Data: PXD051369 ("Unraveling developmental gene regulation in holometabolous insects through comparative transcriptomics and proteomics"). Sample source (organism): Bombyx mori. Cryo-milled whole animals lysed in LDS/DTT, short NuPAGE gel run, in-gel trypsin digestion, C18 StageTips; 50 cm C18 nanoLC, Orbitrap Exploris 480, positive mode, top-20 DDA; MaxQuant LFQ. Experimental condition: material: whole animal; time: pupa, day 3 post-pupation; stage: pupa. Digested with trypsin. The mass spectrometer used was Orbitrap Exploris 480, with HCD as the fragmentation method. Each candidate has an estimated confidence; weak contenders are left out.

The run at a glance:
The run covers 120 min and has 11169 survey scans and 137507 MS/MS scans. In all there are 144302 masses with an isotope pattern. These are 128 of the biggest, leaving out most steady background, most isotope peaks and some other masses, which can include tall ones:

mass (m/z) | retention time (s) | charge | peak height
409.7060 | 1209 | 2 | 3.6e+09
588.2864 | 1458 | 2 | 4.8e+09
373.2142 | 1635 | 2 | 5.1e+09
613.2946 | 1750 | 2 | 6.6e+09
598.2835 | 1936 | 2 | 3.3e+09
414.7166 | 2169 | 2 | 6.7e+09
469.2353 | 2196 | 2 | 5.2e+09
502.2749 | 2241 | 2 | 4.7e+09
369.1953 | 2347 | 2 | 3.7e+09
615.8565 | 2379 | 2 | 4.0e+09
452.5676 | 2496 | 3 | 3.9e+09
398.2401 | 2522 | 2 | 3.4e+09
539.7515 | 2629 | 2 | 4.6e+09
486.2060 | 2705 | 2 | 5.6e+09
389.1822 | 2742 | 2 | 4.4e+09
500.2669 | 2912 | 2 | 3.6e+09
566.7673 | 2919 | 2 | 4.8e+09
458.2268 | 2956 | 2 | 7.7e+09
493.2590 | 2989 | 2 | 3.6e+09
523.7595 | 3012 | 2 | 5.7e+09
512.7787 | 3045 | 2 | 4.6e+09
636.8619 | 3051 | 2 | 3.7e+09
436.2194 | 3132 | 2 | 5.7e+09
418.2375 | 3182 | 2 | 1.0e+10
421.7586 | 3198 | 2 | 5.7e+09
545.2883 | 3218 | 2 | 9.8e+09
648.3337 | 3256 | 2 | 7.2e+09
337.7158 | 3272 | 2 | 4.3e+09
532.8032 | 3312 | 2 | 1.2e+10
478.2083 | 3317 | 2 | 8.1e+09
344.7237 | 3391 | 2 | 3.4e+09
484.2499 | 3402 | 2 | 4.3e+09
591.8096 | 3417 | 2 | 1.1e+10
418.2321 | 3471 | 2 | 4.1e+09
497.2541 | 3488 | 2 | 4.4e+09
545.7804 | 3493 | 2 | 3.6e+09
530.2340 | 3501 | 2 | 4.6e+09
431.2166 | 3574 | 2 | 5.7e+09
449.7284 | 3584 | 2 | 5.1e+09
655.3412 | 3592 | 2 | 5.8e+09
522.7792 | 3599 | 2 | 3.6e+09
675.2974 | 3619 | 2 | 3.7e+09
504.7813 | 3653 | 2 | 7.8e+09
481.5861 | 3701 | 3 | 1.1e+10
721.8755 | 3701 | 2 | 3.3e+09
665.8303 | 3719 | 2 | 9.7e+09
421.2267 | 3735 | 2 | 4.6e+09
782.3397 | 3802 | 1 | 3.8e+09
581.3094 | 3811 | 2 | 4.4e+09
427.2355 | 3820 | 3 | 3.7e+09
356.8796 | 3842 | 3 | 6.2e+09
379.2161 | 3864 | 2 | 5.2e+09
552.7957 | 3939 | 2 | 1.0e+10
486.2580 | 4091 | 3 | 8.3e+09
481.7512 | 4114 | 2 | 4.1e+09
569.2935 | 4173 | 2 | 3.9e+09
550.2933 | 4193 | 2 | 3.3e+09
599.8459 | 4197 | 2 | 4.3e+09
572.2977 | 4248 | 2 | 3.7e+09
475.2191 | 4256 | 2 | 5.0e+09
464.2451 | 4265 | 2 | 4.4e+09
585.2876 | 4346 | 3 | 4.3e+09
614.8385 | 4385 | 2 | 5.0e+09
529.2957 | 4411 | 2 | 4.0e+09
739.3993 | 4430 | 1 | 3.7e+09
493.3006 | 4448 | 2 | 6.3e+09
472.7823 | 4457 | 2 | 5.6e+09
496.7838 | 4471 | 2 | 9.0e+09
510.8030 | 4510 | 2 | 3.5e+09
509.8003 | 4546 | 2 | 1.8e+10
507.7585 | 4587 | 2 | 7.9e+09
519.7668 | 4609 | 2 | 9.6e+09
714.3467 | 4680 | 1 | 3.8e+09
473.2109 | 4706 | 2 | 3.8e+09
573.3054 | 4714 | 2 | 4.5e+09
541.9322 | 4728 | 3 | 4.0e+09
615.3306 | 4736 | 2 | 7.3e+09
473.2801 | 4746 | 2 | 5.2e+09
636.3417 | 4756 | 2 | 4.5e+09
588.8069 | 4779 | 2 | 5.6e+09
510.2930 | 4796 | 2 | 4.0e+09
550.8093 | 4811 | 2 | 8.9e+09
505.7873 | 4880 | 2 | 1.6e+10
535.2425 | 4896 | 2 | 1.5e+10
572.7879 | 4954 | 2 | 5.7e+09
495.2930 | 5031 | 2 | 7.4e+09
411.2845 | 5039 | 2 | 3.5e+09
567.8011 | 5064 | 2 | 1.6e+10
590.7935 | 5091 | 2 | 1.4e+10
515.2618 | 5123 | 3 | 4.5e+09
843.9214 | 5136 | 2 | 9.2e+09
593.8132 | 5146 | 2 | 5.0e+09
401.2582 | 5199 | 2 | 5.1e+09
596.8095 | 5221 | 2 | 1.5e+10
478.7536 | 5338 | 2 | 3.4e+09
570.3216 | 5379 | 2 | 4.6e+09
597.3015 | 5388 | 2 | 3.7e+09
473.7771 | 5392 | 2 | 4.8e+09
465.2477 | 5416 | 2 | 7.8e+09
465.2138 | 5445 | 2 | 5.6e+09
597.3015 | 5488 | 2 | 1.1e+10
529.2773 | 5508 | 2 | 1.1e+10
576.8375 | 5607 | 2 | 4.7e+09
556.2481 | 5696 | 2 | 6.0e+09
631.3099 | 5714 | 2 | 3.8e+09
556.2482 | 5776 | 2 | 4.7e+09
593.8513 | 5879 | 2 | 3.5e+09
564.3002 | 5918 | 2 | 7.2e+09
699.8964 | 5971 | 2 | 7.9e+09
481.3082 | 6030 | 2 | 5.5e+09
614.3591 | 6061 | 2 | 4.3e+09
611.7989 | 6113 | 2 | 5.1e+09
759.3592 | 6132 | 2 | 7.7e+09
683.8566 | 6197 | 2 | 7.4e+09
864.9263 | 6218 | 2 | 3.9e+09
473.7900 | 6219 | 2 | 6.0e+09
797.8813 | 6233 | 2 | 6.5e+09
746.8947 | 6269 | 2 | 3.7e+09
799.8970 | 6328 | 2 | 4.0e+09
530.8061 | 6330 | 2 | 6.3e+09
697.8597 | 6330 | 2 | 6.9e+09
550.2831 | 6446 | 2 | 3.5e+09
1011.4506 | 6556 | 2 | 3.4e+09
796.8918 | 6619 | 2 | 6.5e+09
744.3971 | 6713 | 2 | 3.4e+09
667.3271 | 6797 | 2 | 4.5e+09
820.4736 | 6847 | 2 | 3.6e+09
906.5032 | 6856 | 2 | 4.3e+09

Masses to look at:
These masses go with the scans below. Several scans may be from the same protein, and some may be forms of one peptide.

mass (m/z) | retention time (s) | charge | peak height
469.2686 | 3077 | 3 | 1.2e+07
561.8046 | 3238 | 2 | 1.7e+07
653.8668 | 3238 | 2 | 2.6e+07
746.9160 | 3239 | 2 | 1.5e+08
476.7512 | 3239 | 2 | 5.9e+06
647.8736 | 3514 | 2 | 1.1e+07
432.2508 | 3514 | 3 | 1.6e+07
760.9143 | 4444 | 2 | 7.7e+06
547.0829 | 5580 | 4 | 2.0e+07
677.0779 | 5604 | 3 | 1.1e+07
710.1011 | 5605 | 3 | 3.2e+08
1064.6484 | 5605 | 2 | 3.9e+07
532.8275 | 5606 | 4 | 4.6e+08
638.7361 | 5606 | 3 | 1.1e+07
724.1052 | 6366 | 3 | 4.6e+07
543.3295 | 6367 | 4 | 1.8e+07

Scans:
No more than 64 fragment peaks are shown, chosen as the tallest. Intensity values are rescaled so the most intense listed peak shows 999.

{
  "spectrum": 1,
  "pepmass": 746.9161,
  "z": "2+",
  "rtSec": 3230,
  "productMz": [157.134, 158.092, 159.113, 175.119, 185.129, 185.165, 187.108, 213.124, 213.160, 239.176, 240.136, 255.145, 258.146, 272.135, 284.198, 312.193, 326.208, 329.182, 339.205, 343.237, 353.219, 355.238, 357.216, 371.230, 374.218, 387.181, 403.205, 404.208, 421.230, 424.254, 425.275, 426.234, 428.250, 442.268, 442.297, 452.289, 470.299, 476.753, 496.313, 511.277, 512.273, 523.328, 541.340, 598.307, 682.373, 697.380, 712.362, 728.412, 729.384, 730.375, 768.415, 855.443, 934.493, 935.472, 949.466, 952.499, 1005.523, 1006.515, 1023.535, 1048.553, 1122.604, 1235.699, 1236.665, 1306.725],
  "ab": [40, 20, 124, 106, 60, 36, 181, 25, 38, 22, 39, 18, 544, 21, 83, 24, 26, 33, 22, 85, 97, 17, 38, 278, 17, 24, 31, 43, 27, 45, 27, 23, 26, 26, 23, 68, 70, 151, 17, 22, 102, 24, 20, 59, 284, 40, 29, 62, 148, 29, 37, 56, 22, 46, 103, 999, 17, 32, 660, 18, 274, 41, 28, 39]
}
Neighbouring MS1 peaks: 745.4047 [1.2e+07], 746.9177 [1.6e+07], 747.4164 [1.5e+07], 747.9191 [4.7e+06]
Putative IDs:
1) SVALVAPSAVSHQAR: 99%
Explained peaks:
952.499 y9
1023.535 y10
258.146 b3
371.230 b4
1122.604 y11
187.108 b2
476.753 y9^2
159.113 a2
175.119 y1
512.273 y10^2
353.219 b4-H2O
343.237 a4
284.198 int VAL
470.299 b5
452.289 b5-H2O
185.129 int AL
598.307 y5
855.443 y8
935.472 y9-NH3
1235.699 y12
157.134 int AL-CO
697.380 y6
1306.725 y13
240.136 b3-H2O
213.160 int LV
768.415 y7
185.165 int LV-CO
1006.515 y10-NH3
523.328 b6-H2O
934.493 y9-H2O
511.277 y4
541.340 b6
158.092 y1-NH3
374.218 y3
1005.523 y10-H2O

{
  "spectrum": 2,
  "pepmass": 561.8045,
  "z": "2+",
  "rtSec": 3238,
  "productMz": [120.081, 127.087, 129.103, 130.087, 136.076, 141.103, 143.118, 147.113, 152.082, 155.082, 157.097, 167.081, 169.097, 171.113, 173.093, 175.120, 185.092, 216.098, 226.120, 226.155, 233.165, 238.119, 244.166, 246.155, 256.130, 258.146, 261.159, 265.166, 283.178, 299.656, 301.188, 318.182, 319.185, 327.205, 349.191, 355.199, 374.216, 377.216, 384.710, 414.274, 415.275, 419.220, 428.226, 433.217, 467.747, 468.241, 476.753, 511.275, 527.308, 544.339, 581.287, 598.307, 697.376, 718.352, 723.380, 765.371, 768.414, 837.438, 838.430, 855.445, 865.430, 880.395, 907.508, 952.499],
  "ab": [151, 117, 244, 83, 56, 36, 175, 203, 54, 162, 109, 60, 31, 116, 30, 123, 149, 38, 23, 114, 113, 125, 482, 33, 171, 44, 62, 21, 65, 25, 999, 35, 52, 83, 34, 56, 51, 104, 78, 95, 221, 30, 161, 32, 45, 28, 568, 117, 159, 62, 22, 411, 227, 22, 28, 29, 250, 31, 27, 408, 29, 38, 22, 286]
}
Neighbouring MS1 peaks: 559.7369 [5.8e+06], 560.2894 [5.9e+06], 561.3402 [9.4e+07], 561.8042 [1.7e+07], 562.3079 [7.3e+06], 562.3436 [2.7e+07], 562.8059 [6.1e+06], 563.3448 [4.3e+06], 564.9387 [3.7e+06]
Relative to scan 1, this peptide measures about 370.22 Da lighter. The two peak together, so the shorter may have broken off the longer in the ion source. Shared peaks include scan 1's y3, y4, y5, y6, y7, y8, y9 and y9^2. Shifted by that mass: scan 1's b6 to 171.113 (b2 here).
Putative IDs:
1) VAPSAVSHQAR: 99%
Explained peaks:
476.753 y9^2
598.307 y5
855.445 y8
952.499 y9
768.414 y7
697.376 y6
143.118 a2
256.130 int APS
428.226 y8^2
185.092 int PS
238.119 int APS-H2O
175.120 y1
511.275 y4
171.113 b2
157.097 int PS-CO
327.205 a4
384.710 y7^2
167.081 int PS-H2O
355.199 b4
374.216 y3
467.747 y9-H2O^2
258.146 int SAV
141.103 int AP-CO
349.191 y6^2
246.155 y2
837.438 y8-H2O
169.097 int AP
419.220 y8-H2O^2
468.241 y9-NH3^2
299.656 y5^2

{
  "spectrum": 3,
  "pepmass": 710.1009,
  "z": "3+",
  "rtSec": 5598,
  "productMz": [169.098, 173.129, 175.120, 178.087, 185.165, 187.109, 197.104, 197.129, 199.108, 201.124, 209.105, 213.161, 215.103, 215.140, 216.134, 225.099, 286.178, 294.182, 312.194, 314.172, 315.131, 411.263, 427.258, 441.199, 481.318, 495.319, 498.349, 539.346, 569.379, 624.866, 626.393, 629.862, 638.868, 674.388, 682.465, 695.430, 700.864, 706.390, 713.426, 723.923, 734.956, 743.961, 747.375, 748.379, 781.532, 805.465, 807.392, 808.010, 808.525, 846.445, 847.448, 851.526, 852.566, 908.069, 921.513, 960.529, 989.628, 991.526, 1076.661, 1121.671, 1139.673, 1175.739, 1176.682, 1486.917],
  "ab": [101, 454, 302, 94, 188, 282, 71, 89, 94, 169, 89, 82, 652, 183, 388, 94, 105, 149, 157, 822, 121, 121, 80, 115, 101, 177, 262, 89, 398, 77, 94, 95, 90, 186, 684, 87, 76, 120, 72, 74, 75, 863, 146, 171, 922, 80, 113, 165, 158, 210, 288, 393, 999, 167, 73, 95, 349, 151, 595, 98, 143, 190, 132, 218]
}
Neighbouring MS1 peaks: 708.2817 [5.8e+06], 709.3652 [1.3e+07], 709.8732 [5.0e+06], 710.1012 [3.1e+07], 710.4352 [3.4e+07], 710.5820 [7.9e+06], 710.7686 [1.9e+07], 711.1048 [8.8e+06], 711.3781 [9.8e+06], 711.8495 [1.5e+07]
Putative IDs:
1) VDVISKPTLVSHAVIAPILR: 99%
Explained peaks:
852.566 y8
781.532 y7
743.961 y14^2
314.172 b3
682.465 y6
215.103 b2
1076.661 y10
173.129 int IS-CO
569.379 y5
851.526 y16^2
216.134 int SK
989.628 y9
175.120 y1
187.109 a2
1486.917 y14
1175.739 y11
185.165 int VI-CO
674.388 b13^2
215.140 int TL
495.319 y9^2
201.124 int IS
908.069 y17^2
808.010 y15^2
312.194 int PTL
294.182 int PTL-H2O
1139.673 b11
411.263 int PTLV
286.178 a3
169.098 int AP
481.318 y4-NH3
1121.671 b11-H2O
629.862 b12-H2O^2
225.099 int SH
199.108 int PT
638.868 b12^2
209.105 int HA
197.129 int TL-H2O
695.430 y13^2
213.161 int VI
427.258 b4
734.956 y14-H2O^2
723.923 b14^2
197.104 int SH-CO

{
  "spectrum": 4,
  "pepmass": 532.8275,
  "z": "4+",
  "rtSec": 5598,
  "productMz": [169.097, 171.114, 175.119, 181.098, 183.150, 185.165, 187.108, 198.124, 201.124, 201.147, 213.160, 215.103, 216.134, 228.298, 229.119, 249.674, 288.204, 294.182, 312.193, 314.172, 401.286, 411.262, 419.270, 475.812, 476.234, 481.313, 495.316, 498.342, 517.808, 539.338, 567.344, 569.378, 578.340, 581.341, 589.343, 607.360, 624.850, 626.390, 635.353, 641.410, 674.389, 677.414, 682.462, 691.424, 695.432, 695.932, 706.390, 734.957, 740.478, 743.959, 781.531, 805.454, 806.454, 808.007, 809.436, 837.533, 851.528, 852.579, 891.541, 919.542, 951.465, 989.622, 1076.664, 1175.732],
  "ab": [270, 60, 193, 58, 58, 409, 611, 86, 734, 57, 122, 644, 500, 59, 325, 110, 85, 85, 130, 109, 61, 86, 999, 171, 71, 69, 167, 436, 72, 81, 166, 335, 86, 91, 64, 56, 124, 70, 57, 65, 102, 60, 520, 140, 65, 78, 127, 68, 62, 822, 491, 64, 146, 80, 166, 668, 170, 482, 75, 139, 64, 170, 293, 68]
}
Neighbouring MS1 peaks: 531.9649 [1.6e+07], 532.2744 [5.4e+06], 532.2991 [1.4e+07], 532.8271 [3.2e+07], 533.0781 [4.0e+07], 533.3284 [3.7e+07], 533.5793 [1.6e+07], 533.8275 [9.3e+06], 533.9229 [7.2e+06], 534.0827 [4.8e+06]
Same neutral mass as scan 3, at another charge and at about the same time. Shared peaks include scan 3's y9, y9^2, y10, y11, y13^2, y14^2, y15^2 and y16^2.
Putative IDs:
1) VDVISKPTLVSHAVIAPILR: 99%
Explained peaks:
743.959 y14^2
201.124 int IS
215.103 b2
187.108 a2
682.462 y6
216.134 int SK
781.531 y7
498.342 y4
185.165 int VI-CO
569.378 y5
1076.664 y10
169.097 int AP
175.119 y1
989.622 y9
851.528 y16^2
495.316 y9^2
312.193 int PTL
213.160 int VI
249.674 y4^2
314.172 b3
674.389 b13^2
411.262 int PTLV
198.124 int SK-H2O
288.204 y2
294.182 int PTL-H2O
808.007 y15^2
695.932 y13^2 13C
481.313 y4-NH3
734.957 y14-H2O^2
1175.732 y11
695.432 y13^2
401.286 y3
171.114 int AV
635.353 int PTLVSH
201.147 y3^2

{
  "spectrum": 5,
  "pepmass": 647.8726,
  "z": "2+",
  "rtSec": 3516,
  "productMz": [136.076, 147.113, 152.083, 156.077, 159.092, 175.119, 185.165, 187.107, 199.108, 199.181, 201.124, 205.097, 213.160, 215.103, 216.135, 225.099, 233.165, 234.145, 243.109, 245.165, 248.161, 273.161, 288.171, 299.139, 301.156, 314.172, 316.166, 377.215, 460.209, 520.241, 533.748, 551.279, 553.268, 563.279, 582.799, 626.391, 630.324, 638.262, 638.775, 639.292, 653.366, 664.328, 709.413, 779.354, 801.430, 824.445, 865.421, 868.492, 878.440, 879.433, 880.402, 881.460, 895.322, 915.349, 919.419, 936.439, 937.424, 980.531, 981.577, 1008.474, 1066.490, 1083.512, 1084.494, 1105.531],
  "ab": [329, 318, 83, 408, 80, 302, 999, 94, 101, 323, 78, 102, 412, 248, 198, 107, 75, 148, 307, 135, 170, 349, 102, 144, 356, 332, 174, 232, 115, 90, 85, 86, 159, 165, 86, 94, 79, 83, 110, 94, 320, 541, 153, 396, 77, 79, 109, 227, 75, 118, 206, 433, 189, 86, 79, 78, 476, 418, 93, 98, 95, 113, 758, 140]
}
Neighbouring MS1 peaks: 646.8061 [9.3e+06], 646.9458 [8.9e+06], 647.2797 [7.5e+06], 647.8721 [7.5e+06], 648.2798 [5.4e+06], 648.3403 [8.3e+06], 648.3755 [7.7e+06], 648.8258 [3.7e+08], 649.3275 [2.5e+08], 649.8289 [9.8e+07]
Compared with scan 3, the neutral mass is about 833.55 Da lighter. The peaks in common include that scan's b2 and b3. Shifted by that mass: that scan's y9 to 156.077 (y1 here), y10 to 243.109 (y2 here), y14 to 653.366 (y6 here).
Putative IDs:
1) VDVISKPTLVSH: 99%
Explained peaks:
156.077 y1
314.172 b3
653.366 y6
243.109 y2
215.103 b2
868.492 y8
225.099 y2-H2O
187.107 a2
981.577 y9

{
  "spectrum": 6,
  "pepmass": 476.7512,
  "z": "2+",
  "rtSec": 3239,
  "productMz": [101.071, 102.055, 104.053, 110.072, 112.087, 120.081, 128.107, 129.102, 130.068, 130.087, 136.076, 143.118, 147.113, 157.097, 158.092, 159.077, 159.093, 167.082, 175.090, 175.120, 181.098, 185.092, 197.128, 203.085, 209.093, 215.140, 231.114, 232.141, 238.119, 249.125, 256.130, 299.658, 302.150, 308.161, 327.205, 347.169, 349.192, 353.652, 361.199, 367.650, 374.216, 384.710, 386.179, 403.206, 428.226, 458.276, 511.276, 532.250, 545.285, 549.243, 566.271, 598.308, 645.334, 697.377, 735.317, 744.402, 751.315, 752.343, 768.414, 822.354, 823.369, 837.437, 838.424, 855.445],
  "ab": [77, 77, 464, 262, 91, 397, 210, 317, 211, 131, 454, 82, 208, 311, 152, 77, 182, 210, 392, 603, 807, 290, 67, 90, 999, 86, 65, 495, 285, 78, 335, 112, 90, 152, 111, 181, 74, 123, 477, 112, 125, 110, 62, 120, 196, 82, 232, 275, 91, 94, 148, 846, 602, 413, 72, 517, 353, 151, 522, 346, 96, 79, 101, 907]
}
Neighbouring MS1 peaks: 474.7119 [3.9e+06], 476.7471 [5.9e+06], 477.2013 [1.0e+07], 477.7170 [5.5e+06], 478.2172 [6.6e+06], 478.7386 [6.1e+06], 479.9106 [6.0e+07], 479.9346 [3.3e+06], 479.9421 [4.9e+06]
Compared with scan 2, this peptide measures about 170.11 Da lighter. The peaks in common include that scan's y5, y5^2, y6, y6^2, y7, y7^2, y8 and y8^2. Shifted by that mass: scan 2's b4 to 185.092 (b2 here).
Putative IDs:
1) PSAVSHQAR: 99%
Explained peaks:
855.445 y8
598.308 y5
175.120 y1
768.414 y7
697.377 y6
256.130 b3
157.097 a2
185.092 b2
238.119 b3-H2O
110.072 H immonium
511.276 y4
167.082 b2-H2O
428.226 y8^2
158.092 y1-NH3
374.216 y3
299.658 y5^2
384.710 y7^2
838.424 y8-NH3
112.087 R-NH3 immonium
837.437 y8-H2O
101.071 Q immonium
349.192 y6^2

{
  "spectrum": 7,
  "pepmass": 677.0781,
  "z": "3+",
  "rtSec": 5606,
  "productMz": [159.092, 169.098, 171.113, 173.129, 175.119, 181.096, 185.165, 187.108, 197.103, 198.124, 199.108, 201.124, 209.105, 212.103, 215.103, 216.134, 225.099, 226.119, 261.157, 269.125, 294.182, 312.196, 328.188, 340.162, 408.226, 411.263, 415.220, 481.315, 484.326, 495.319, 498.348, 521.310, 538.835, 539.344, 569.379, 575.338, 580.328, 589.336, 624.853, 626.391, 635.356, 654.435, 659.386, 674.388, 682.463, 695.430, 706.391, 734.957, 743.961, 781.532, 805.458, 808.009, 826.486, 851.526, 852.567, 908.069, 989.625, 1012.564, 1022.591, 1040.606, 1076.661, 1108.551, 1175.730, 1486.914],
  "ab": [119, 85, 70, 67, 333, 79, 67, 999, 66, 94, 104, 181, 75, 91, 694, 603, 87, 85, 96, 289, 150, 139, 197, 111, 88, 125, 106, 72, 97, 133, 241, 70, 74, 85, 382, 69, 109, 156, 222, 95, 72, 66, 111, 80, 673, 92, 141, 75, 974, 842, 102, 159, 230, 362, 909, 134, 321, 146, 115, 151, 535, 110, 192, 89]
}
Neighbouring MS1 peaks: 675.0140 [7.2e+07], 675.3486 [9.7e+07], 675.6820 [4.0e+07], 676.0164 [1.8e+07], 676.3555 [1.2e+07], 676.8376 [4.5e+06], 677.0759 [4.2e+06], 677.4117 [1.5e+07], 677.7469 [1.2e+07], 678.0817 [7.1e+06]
Relative to scan 3, this peptide measures about 99.07 Da lighter. The two peak together, so the shorter may have broken off the longer in the ion source. Recurring here: scan 3's y10, y11, y13^2, y14, y14^2, y15^2, y16^2 and y17^2. Shifted by that mass, divided by the ion's charge: scan 3's b3 to 215.103 (b2 here), b4 to 328.188 (b3 here), b11 to 1040.606 (b10 here), b12^2 to 589.336 (b11^2 here), b13^2 to 624.853 (b12^2 here).
Putative IDs:
1) DVISKPTLVSHAVIAPILR: 99%
Explained peaks:
187.108 a2
743.961 y14^2
852.567 y8
781.532 y7
215.103 b2
682.463 y6
216.134 int SK
1076.661 y10
569.379 y5
851.526 y16^2
175.119 y1
989.625 y9
624.853 b12^2
328.188 b3
1175.730 y11
201.124 int IS
808.009 y15^2
589.336 b11^2
1040.606 b10
294.182 int PTL-H2O
312.196 int PTL
908.069 y17^2
495.319 y9^2
411.263 int PTLV
1022.591 b10-H2O
580.328 b11-H2O^2
415.220 b4
199.108 int PT
198.124 int SK-H2O
695.430 y13^2
1486.914 y14
225.099 int SH
169.098 int AP
674.388 b13^2
181.096 int PT-H2O
209.105 int HA
734.957 y14-H2O^2
538.835 y10^2
481.315 y4-NH3
635.356 int PTLVSH
171.113 int AV
173.129 int IS-CO
197.103 int SH-CO

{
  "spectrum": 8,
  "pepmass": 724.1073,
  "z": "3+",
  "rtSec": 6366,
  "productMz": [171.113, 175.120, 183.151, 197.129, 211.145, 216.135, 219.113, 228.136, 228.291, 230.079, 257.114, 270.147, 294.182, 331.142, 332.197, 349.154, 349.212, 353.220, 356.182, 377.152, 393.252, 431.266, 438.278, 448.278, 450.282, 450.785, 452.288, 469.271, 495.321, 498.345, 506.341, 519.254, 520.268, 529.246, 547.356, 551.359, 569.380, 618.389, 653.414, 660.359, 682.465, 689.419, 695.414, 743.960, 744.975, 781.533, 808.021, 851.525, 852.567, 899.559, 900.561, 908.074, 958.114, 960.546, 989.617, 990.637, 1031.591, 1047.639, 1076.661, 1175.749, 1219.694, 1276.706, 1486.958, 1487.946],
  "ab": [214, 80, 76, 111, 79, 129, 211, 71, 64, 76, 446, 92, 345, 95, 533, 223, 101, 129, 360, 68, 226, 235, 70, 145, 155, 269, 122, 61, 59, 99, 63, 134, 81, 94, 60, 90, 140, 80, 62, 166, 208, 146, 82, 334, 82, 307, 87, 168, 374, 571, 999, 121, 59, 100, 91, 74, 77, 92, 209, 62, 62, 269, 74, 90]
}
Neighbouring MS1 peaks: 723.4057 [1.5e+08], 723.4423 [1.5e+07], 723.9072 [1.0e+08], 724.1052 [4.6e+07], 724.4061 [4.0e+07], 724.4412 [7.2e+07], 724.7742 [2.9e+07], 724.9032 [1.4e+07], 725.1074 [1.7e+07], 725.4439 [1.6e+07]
Against scan 4, the neutral mass is about 42.02 Da heavier. The peaks in common include scan 4's y7, y9, y9^2, y10, y11, y14^2, y15^2 and y16^2. Shifted by that mass: that scan's b2 to 257.114, b3 to 356.182.
Putative IDs:
1) [Acetyl]-VDVISKPTLVSHAVIAPILR: 85%
Explained peaks:
899.559 y17-NH3^2
257.114 b2
852.567 y8
356.182 b3
743.960 y14^2
781.533 y7
1076.661 y10
682.465 y6
851.525 y16^2
569.380 y5
908.074 y17^2
498.345 y4
989.617 y9
808.021 y15^2
175.120 y1
1175.749 y11
469.271 b4
495.321 y9^2

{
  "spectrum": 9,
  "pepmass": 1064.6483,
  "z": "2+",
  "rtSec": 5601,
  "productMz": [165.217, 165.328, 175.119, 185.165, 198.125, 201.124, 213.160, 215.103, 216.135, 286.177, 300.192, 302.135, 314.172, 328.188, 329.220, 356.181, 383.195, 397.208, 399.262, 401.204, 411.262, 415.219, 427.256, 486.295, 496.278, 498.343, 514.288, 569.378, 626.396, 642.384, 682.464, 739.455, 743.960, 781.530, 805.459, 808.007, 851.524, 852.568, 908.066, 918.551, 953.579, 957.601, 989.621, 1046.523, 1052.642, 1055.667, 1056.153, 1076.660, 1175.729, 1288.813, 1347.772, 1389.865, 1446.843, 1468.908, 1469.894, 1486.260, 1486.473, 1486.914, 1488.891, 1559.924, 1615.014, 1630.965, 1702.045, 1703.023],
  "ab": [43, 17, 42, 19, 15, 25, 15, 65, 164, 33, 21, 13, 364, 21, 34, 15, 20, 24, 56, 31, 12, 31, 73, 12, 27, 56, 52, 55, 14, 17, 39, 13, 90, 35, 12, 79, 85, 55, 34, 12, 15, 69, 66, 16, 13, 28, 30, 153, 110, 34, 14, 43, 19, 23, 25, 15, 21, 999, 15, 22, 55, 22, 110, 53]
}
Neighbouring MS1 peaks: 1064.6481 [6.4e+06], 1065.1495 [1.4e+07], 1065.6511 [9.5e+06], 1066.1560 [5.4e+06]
Same neutral mass as scan 4, at another charge and at about the same time. Shared peaks include that scan's y6, y7, y9, y10, y11, y14^2, y15^2 and y16^2.
Putative IDs:
1) VDVISKPTLVSHAVIAPILR: 99%
Explained peaks:
1486.914 y14
314.172 b3
216.135 int SK
1076.660 y10
1702.045 y16
1175.729 y11
743.960 y14^2
851.524 y16^2
808.007 y15^2
427.256 b4
957.601 y18^2
989.621 y9
215.103 b2
399.262 a4
498.343 y4
852.568 y8
1615.014 y15
569.378 y5
514.288 b5
1389.865 y13
175.119 y1
682.464 y6
781.530 y7
329.220 int ISK
1288.813 y12
908.066 y17^2
286.177 a3
415.219 int DVIS
496.278 b5-H2O
201.124 int IS
1469.894 y14-NH3
1468.908 y14-H2O
1559.924 b15
1630.965 b16
328.188 int DVI
300.192 int VIS
1446.843 b14
185.165 int VI-CO
642.384 b6
198.125 int SK-H2O
213.160 int VI
1347.772 b13
1052.642 b10
486.295 a5
411.262 int PTLV

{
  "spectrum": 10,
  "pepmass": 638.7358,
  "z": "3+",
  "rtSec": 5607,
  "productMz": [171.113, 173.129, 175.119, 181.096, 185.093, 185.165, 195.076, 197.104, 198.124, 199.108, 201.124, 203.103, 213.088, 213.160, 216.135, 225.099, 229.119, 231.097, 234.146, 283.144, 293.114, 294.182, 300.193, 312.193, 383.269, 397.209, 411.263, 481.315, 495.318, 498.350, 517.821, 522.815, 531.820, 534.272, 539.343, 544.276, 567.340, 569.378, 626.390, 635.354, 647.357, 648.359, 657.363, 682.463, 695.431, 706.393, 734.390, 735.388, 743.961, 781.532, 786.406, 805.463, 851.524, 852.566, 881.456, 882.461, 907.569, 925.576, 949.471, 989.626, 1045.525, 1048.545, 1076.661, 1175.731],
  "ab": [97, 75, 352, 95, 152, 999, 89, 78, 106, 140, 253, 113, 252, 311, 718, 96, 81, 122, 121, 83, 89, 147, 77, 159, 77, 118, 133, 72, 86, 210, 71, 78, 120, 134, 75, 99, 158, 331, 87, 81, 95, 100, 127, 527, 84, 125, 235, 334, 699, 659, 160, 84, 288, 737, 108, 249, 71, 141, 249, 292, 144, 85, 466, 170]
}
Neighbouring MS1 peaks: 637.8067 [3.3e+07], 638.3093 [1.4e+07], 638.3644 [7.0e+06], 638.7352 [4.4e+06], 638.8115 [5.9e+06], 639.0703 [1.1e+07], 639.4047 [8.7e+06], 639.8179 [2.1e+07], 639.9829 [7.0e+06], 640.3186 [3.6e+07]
Compared with scan 7, the neutral mass is about 115.03 Da lighter. The two peak together, so the shorter may have broken off the longer in the ion source. Shared peaks include scan 7's y8, y9, y9^2, y10, y11, y13^2, y14^2 and y16^2. Moved by the same mass, divided by the ion's charge: scan 7's b3 to 213.160 (b2 here), b4 to 300.193 (b3 here), b10 to 925.576 (b9 here), b11^2 to 531.820 (b10^2 here), b12^2 to 567.340 (b11^2 here).
Putative IDs:
1) VISKPTLVSHAVIAPILR: 99%
Explained peaks:
185.165 a2
852.566 y8
216.135 int SK
743.961 y14^2
781.532 y7
682.463 y6
1076.661 y10
175.119 y1
569.378 y5
213.160 b2
989.626 y9
851.524 y16^2
201.124 int IS
1175.731 y11
312.193 int PTL
567.340 b11^2
294.182 int PTL-H2O
925.576 b9
199.108 int PT
411.263 b4-NH3
531.820 b10^2
198.124 int SK-H2O
171.113 int AV
225.099 int SH
181.096 int PT-H2O
626.390 b6
495.318 y9^2
695.431 y13^2
635.354 int PTLVSH
197.104 int SH-CO
522.815 b10-H2O^2
300.193 b3
173.129 int IS-CO
481.315 y4-NH3
907.569 b9-H2O

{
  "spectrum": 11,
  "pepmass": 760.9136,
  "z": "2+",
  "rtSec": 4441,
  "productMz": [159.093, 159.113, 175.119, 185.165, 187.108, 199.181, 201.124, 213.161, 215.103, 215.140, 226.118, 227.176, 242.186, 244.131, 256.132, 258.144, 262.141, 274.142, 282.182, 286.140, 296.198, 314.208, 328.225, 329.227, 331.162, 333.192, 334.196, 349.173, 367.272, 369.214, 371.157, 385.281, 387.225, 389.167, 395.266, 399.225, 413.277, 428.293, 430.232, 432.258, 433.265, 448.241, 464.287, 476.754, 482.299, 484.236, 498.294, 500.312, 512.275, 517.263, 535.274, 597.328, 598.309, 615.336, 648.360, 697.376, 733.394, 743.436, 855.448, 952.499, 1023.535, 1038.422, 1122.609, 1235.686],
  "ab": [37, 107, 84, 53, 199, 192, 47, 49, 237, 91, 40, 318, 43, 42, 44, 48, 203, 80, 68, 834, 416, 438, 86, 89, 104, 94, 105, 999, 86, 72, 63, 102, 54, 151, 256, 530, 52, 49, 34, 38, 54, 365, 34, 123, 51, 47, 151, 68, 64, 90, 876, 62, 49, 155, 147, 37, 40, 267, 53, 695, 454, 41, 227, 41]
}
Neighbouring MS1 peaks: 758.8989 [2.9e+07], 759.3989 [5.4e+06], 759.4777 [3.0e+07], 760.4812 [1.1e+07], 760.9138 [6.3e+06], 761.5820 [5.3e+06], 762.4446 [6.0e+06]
Compared with scan 1, this peptide measures about 27.99 Da heavier. The peaks in common include scan 1's y6, y8, y9, y9^2, y10, y10^2, y11 and y12. Moved by the same mass: scan 1's b2 to 215.103, b3 to 286.140, b4 to 399.225, b5 to 498.294.
Putative IDs:
1) [Formyl]-SVALVAPSAVSHQAR: 70%
2) S[Formyl]VALVAPSAVSHQAR: 10%
Too few site-determining ions to place the modification firmly.
Explained peaks under the best match:
286.140 b3
952.499 y9
399.225 b4
1023.535 y10
215.103 b2
1122.609 y11
187.108 a2
498.294 b5
476.754 y9^2
175.119 y1
512.275 y10^2
855.448 y8
598.309 y5
258.144 a3
256.132 int APS
1235.686 y12
697.376 y6

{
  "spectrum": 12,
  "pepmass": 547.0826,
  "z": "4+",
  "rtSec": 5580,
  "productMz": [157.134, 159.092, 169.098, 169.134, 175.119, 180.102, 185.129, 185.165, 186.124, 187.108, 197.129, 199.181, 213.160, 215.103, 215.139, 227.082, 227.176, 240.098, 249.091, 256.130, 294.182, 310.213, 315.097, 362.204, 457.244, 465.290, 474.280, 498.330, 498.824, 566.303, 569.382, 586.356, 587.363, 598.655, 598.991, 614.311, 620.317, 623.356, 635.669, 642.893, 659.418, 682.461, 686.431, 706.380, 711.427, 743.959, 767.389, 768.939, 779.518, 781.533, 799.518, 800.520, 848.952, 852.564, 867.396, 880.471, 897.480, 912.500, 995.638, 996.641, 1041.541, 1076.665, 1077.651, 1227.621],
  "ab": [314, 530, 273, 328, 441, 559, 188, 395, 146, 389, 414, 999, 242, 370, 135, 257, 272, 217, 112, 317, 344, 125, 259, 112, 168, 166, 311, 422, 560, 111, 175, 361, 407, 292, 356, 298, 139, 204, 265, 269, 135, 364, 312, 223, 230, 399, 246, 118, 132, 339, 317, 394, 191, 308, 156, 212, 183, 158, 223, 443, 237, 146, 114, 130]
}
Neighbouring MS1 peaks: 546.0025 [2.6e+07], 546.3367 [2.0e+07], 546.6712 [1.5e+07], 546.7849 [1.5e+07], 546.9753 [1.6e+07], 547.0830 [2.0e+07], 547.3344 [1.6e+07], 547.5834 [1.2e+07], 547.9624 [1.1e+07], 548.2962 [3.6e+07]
Putative IDs:
1) VDVISK[Carbamidomethyl]PTLVSHAVIAPILR: 35%
Explained peaks:
175.119 y1
743.959 y14^2
187.108 a2
215.103 b2
682.461 y6
781.533 y7
686.431 y13-H2O^2
852.564 y8
880.471 b8-NH3
569.382 y5
1076.665 y10

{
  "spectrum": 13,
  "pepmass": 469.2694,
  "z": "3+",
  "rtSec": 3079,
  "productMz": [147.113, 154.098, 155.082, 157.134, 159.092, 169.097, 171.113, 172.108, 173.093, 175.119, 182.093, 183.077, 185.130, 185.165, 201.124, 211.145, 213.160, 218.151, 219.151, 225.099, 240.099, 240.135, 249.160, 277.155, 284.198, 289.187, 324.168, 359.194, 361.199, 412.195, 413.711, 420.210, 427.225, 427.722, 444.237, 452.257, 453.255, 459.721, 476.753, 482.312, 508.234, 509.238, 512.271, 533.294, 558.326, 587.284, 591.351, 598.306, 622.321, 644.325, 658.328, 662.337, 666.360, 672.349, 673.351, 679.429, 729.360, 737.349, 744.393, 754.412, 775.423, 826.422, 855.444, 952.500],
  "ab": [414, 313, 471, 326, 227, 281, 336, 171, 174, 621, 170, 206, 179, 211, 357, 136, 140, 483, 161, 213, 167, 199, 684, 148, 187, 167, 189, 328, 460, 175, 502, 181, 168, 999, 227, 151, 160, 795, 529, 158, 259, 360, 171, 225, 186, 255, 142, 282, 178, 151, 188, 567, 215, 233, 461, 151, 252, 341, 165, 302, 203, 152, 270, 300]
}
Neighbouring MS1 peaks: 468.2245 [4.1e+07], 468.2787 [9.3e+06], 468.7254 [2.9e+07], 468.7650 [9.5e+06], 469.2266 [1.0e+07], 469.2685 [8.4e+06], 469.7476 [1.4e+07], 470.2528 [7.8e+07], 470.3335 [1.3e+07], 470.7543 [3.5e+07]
Compared with scan 1, this peptide measures about 87.03 Da lighter. The peaks in common include scan 1's y1, y5, y8, y9, y9^2 and y10^2. Moved by the same mass: that scan's b3 to 171.113 (b2 here), b4 to 284.198 (b3 here).
Putative IDs:
1) VALVAPSAVSHQAR: 90%
Explained peaks:
175.119 y1
476.753 y9^2
171.113 b2
952.500 y9
598.306 y5
855.444 y8
284.198 b3
512.271 y10^2

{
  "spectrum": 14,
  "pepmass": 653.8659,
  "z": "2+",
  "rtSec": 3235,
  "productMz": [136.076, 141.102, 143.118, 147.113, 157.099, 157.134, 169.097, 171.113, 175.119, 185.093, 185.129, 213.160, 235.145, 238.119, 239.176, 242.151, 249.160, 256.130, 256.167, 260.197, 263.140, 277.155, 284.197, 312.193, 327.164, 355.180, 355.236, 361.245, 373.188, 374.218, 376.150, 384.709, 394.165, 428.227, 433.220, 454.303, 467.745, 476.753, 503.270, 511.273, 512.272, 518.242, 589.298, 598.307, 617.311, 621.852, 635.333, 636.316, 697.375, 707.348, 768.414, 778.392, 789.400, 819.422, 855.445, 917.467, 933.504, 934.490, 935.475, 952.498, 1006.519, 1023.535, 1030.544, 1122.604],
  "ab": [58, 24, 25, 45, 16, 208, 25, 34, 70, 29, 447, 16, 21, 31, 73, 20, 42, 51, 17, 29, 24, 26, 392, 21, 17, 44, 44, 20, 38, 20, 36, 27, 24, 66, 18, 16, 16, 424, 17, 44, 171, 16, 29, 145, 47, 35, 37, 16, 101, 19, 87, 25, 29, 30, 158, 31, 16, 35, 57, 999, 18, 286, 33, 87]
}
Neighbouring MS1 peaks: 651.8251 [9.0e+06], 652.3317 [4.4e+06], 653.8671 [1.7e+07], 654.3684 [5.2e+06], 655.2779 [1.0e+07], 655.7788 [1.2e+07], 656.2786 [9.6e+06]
Relative to scan 13, the neutral mass is about 99.07 Da lighter. Recurring here: that scan's y1, y5, y8, y9, y9^2 and y10^2. Moved by the same mass: that scan's b3 to 185.129 (b2 here).
Putative IDs:
1) ALVAPSAVSHQAR: 99%
Explained peaks:
952.498 y9
185.129 b2
476.753 y9^2
284.197 b3
1023.535 y10
157.134 a2
512.272 y10^2
855.445 y8
598.307 y5
697.375 y6
768.414 y7
1122.604 y11
175.119 y1
428.227 y8^2
935.475 y9-NH3
256.130 int APS
355.236 b4
511.273 y4
934.490 y9-H2O
171.113 int VA
238.119 int APS-H2O
185.093 int PS
384.709 y7^2
143.118 int VA-CO
169.097 int AP
141.102 int AP-CO
374.218 y3
503.270 y10-H2O^2
213.160 int LV
467.745 y9-H2O^2
157.099 int PS-CO

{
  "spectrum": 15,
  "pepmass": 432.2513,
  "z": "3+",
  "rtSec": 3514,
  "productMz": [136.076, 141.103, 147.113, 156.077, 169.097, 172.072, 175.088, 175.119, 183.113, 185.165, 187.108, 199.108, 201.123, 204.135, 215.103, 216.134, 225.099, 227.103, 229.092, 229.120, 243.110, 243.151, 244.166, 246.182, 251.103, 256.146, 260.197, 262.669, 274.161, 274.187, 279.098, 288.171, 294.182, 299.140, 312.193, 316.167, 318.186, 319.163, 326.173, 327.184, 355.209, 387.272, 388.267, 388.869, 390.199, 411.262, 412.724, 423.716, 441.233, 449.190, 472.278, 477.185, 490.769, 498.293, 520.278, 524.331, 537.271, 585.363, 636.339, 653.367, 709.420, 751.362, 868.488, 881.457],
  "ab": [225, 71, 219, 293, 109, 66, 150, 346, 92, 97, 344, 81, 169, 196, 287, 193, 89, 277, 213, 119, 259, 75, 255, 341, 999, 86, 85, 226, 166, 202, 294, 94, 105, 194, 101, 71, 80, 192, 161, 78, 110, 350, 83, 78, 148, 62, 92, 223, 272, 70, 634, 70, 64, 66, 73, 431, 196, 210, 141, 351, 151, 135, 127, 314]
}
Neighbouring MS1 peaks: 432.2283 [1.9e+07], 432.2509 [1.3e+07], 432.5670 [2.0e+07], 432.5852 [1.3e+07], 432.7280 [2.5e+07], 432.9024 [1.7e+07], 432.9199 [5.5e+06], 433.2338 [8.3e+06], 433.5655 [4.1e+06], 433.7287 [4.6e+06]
Same neutral mass as scan 5, at another charge and at about the same time. The peaks in common include that scan's b2, y1, y2, y6 and y8.
Putative IDs:
1) VDVISKPTLVSH: 75%
Explained peaks:
653.367 y6
187.108 a2
156.077 y1
215.103 b2
243.110 y2
868.488 y8
225.099 y2-H2O
327.184 y6^2

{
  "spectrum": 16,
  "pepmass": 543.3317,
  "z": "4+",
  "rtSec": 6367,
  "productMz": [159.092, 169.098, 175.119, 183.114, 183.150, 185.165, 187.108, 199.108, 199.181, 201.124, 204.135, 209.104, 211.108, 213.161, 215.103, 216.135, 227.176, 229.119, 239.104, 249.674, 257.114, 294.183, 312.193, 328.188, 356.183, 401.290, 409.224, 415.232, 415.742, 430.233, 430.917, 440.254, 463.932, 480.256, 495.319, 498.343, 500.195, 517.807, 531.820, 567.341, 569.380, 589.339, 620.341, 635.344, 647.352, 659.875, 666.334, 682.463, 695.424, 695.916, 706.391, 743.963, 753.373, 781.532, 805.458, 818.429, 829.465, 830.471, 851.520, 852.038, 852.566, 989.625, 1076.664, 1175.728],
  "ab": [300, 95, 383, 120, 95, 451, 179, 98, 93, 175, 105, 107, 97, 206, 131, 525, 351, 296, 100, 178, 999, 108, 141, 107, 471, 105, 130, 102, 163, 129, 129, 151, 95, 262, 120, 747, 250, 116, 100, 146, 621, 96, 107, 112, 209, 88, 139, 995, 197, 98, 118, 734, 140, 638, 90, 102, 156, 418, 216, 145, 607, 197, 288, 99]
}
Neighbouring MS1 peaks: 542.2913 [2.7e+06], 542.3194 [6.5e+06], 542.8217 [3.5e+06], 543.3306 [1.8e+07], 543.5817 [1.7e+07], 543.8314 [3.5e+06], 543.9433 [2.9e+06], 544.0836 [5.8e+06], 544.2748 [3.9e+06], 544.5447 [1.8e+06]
The same neutral mass as scan 8, in a different charge state and at about the same time. Shared peaks include scan 8's y7, y8, y9, y9^2, y10, y11, y14^2 and y16^2.
Putative IDs:
1) [Acetyl]-VDVISKPTLVSHAVIAPILR: 85%
Explained peaks:
257.114 b2
682.463 y6
498.343 y4
743.963 y14^2
781.532 y7
569.380 y5
852.566 y8
216.135 int SK
356.183 b3
185.165 int VI-CO
175.119 y1
227.176 int IL
229.119 a2
1076.664 y10
851.520 y16^2
213.161 int VI
989.625 y9
187.108 int VS
249.674 y4^2
201.124 int IS
440.254 b12^3
312.193 int PTL
215.103 int DV
183.114 int IS-H2O
495.319 y9^2
294.183 int PTL-H2O
209.104 int HA
328.188 a3
401.290 y3
239.104 b2-H2O
1175.728 y11
199.108 int PT
169.098 int AP
463.932 b13^3
199.181 int IL-CO
659.875 b12^2

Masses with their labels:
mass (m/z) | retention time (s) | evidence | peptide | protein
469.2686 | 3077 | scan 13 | VALVAPSAVSHQAR | BmorCPH7
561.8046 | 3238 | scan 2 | VAPSAVSHQAR | BmorCPH7
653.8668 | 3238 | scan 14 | ALVAPSAVSHQAR | BmorCPH7
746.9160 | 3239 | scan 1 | SVALVAPSAVSHQAR | BmorCPH7
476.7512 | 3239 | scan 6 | PSAVSHQAR | BmorCPH7
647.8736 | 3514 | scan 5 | VDVISKPTLVSH | BmorCPH7
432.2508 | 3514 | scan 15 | VDVISKPTLVSH (uncertain) | BmorCPH7, if the peptide is right
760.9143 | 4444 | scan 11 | [Formyl]-SVALVAPSAVSHQAR (uncertain) | BmorCPH7, if the peptide is right
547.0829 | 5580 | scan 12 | VDVISK[Carbamidomethyl]PTLVSHAVIAPILR (only a guess) | BmorCPH7, if the peptide is right
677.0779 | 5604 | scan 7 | DVISKPTLVSHAVIAPILR | BmorCPH7
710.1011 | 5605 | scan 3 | VDVISKPTLVSHAVIAPILR | BmorCPH7
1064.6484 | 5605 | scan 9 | VDVISKPTLVSHAVIAPILR | BmorCPH7
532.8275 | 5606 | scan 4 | VDVISKPTLVSHAVIAPILR | BmorCPH7
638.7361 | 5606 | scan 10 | VISKPTLVSHAVIAPILR | BmorCPH7
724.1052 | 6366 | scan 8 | [Acetyl]-VDVISKPTLVSHAVIAPILR | BmorCPH7
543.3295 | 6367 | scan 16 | [Acetyl]-VDVISKPTLVSHAVIAPILR | BmorCPH7

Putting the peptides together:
- Scans 1, 2, 3, 4, 5, 6, 7, 8, 9, 10, 13, 14 and 16: 9 peptides of Putative cuticle protein (BmorCPH7, C0H6G3). These scans cover residues 135-169 of its 306 residues. Scans 11, 12 and 15 may belong here too.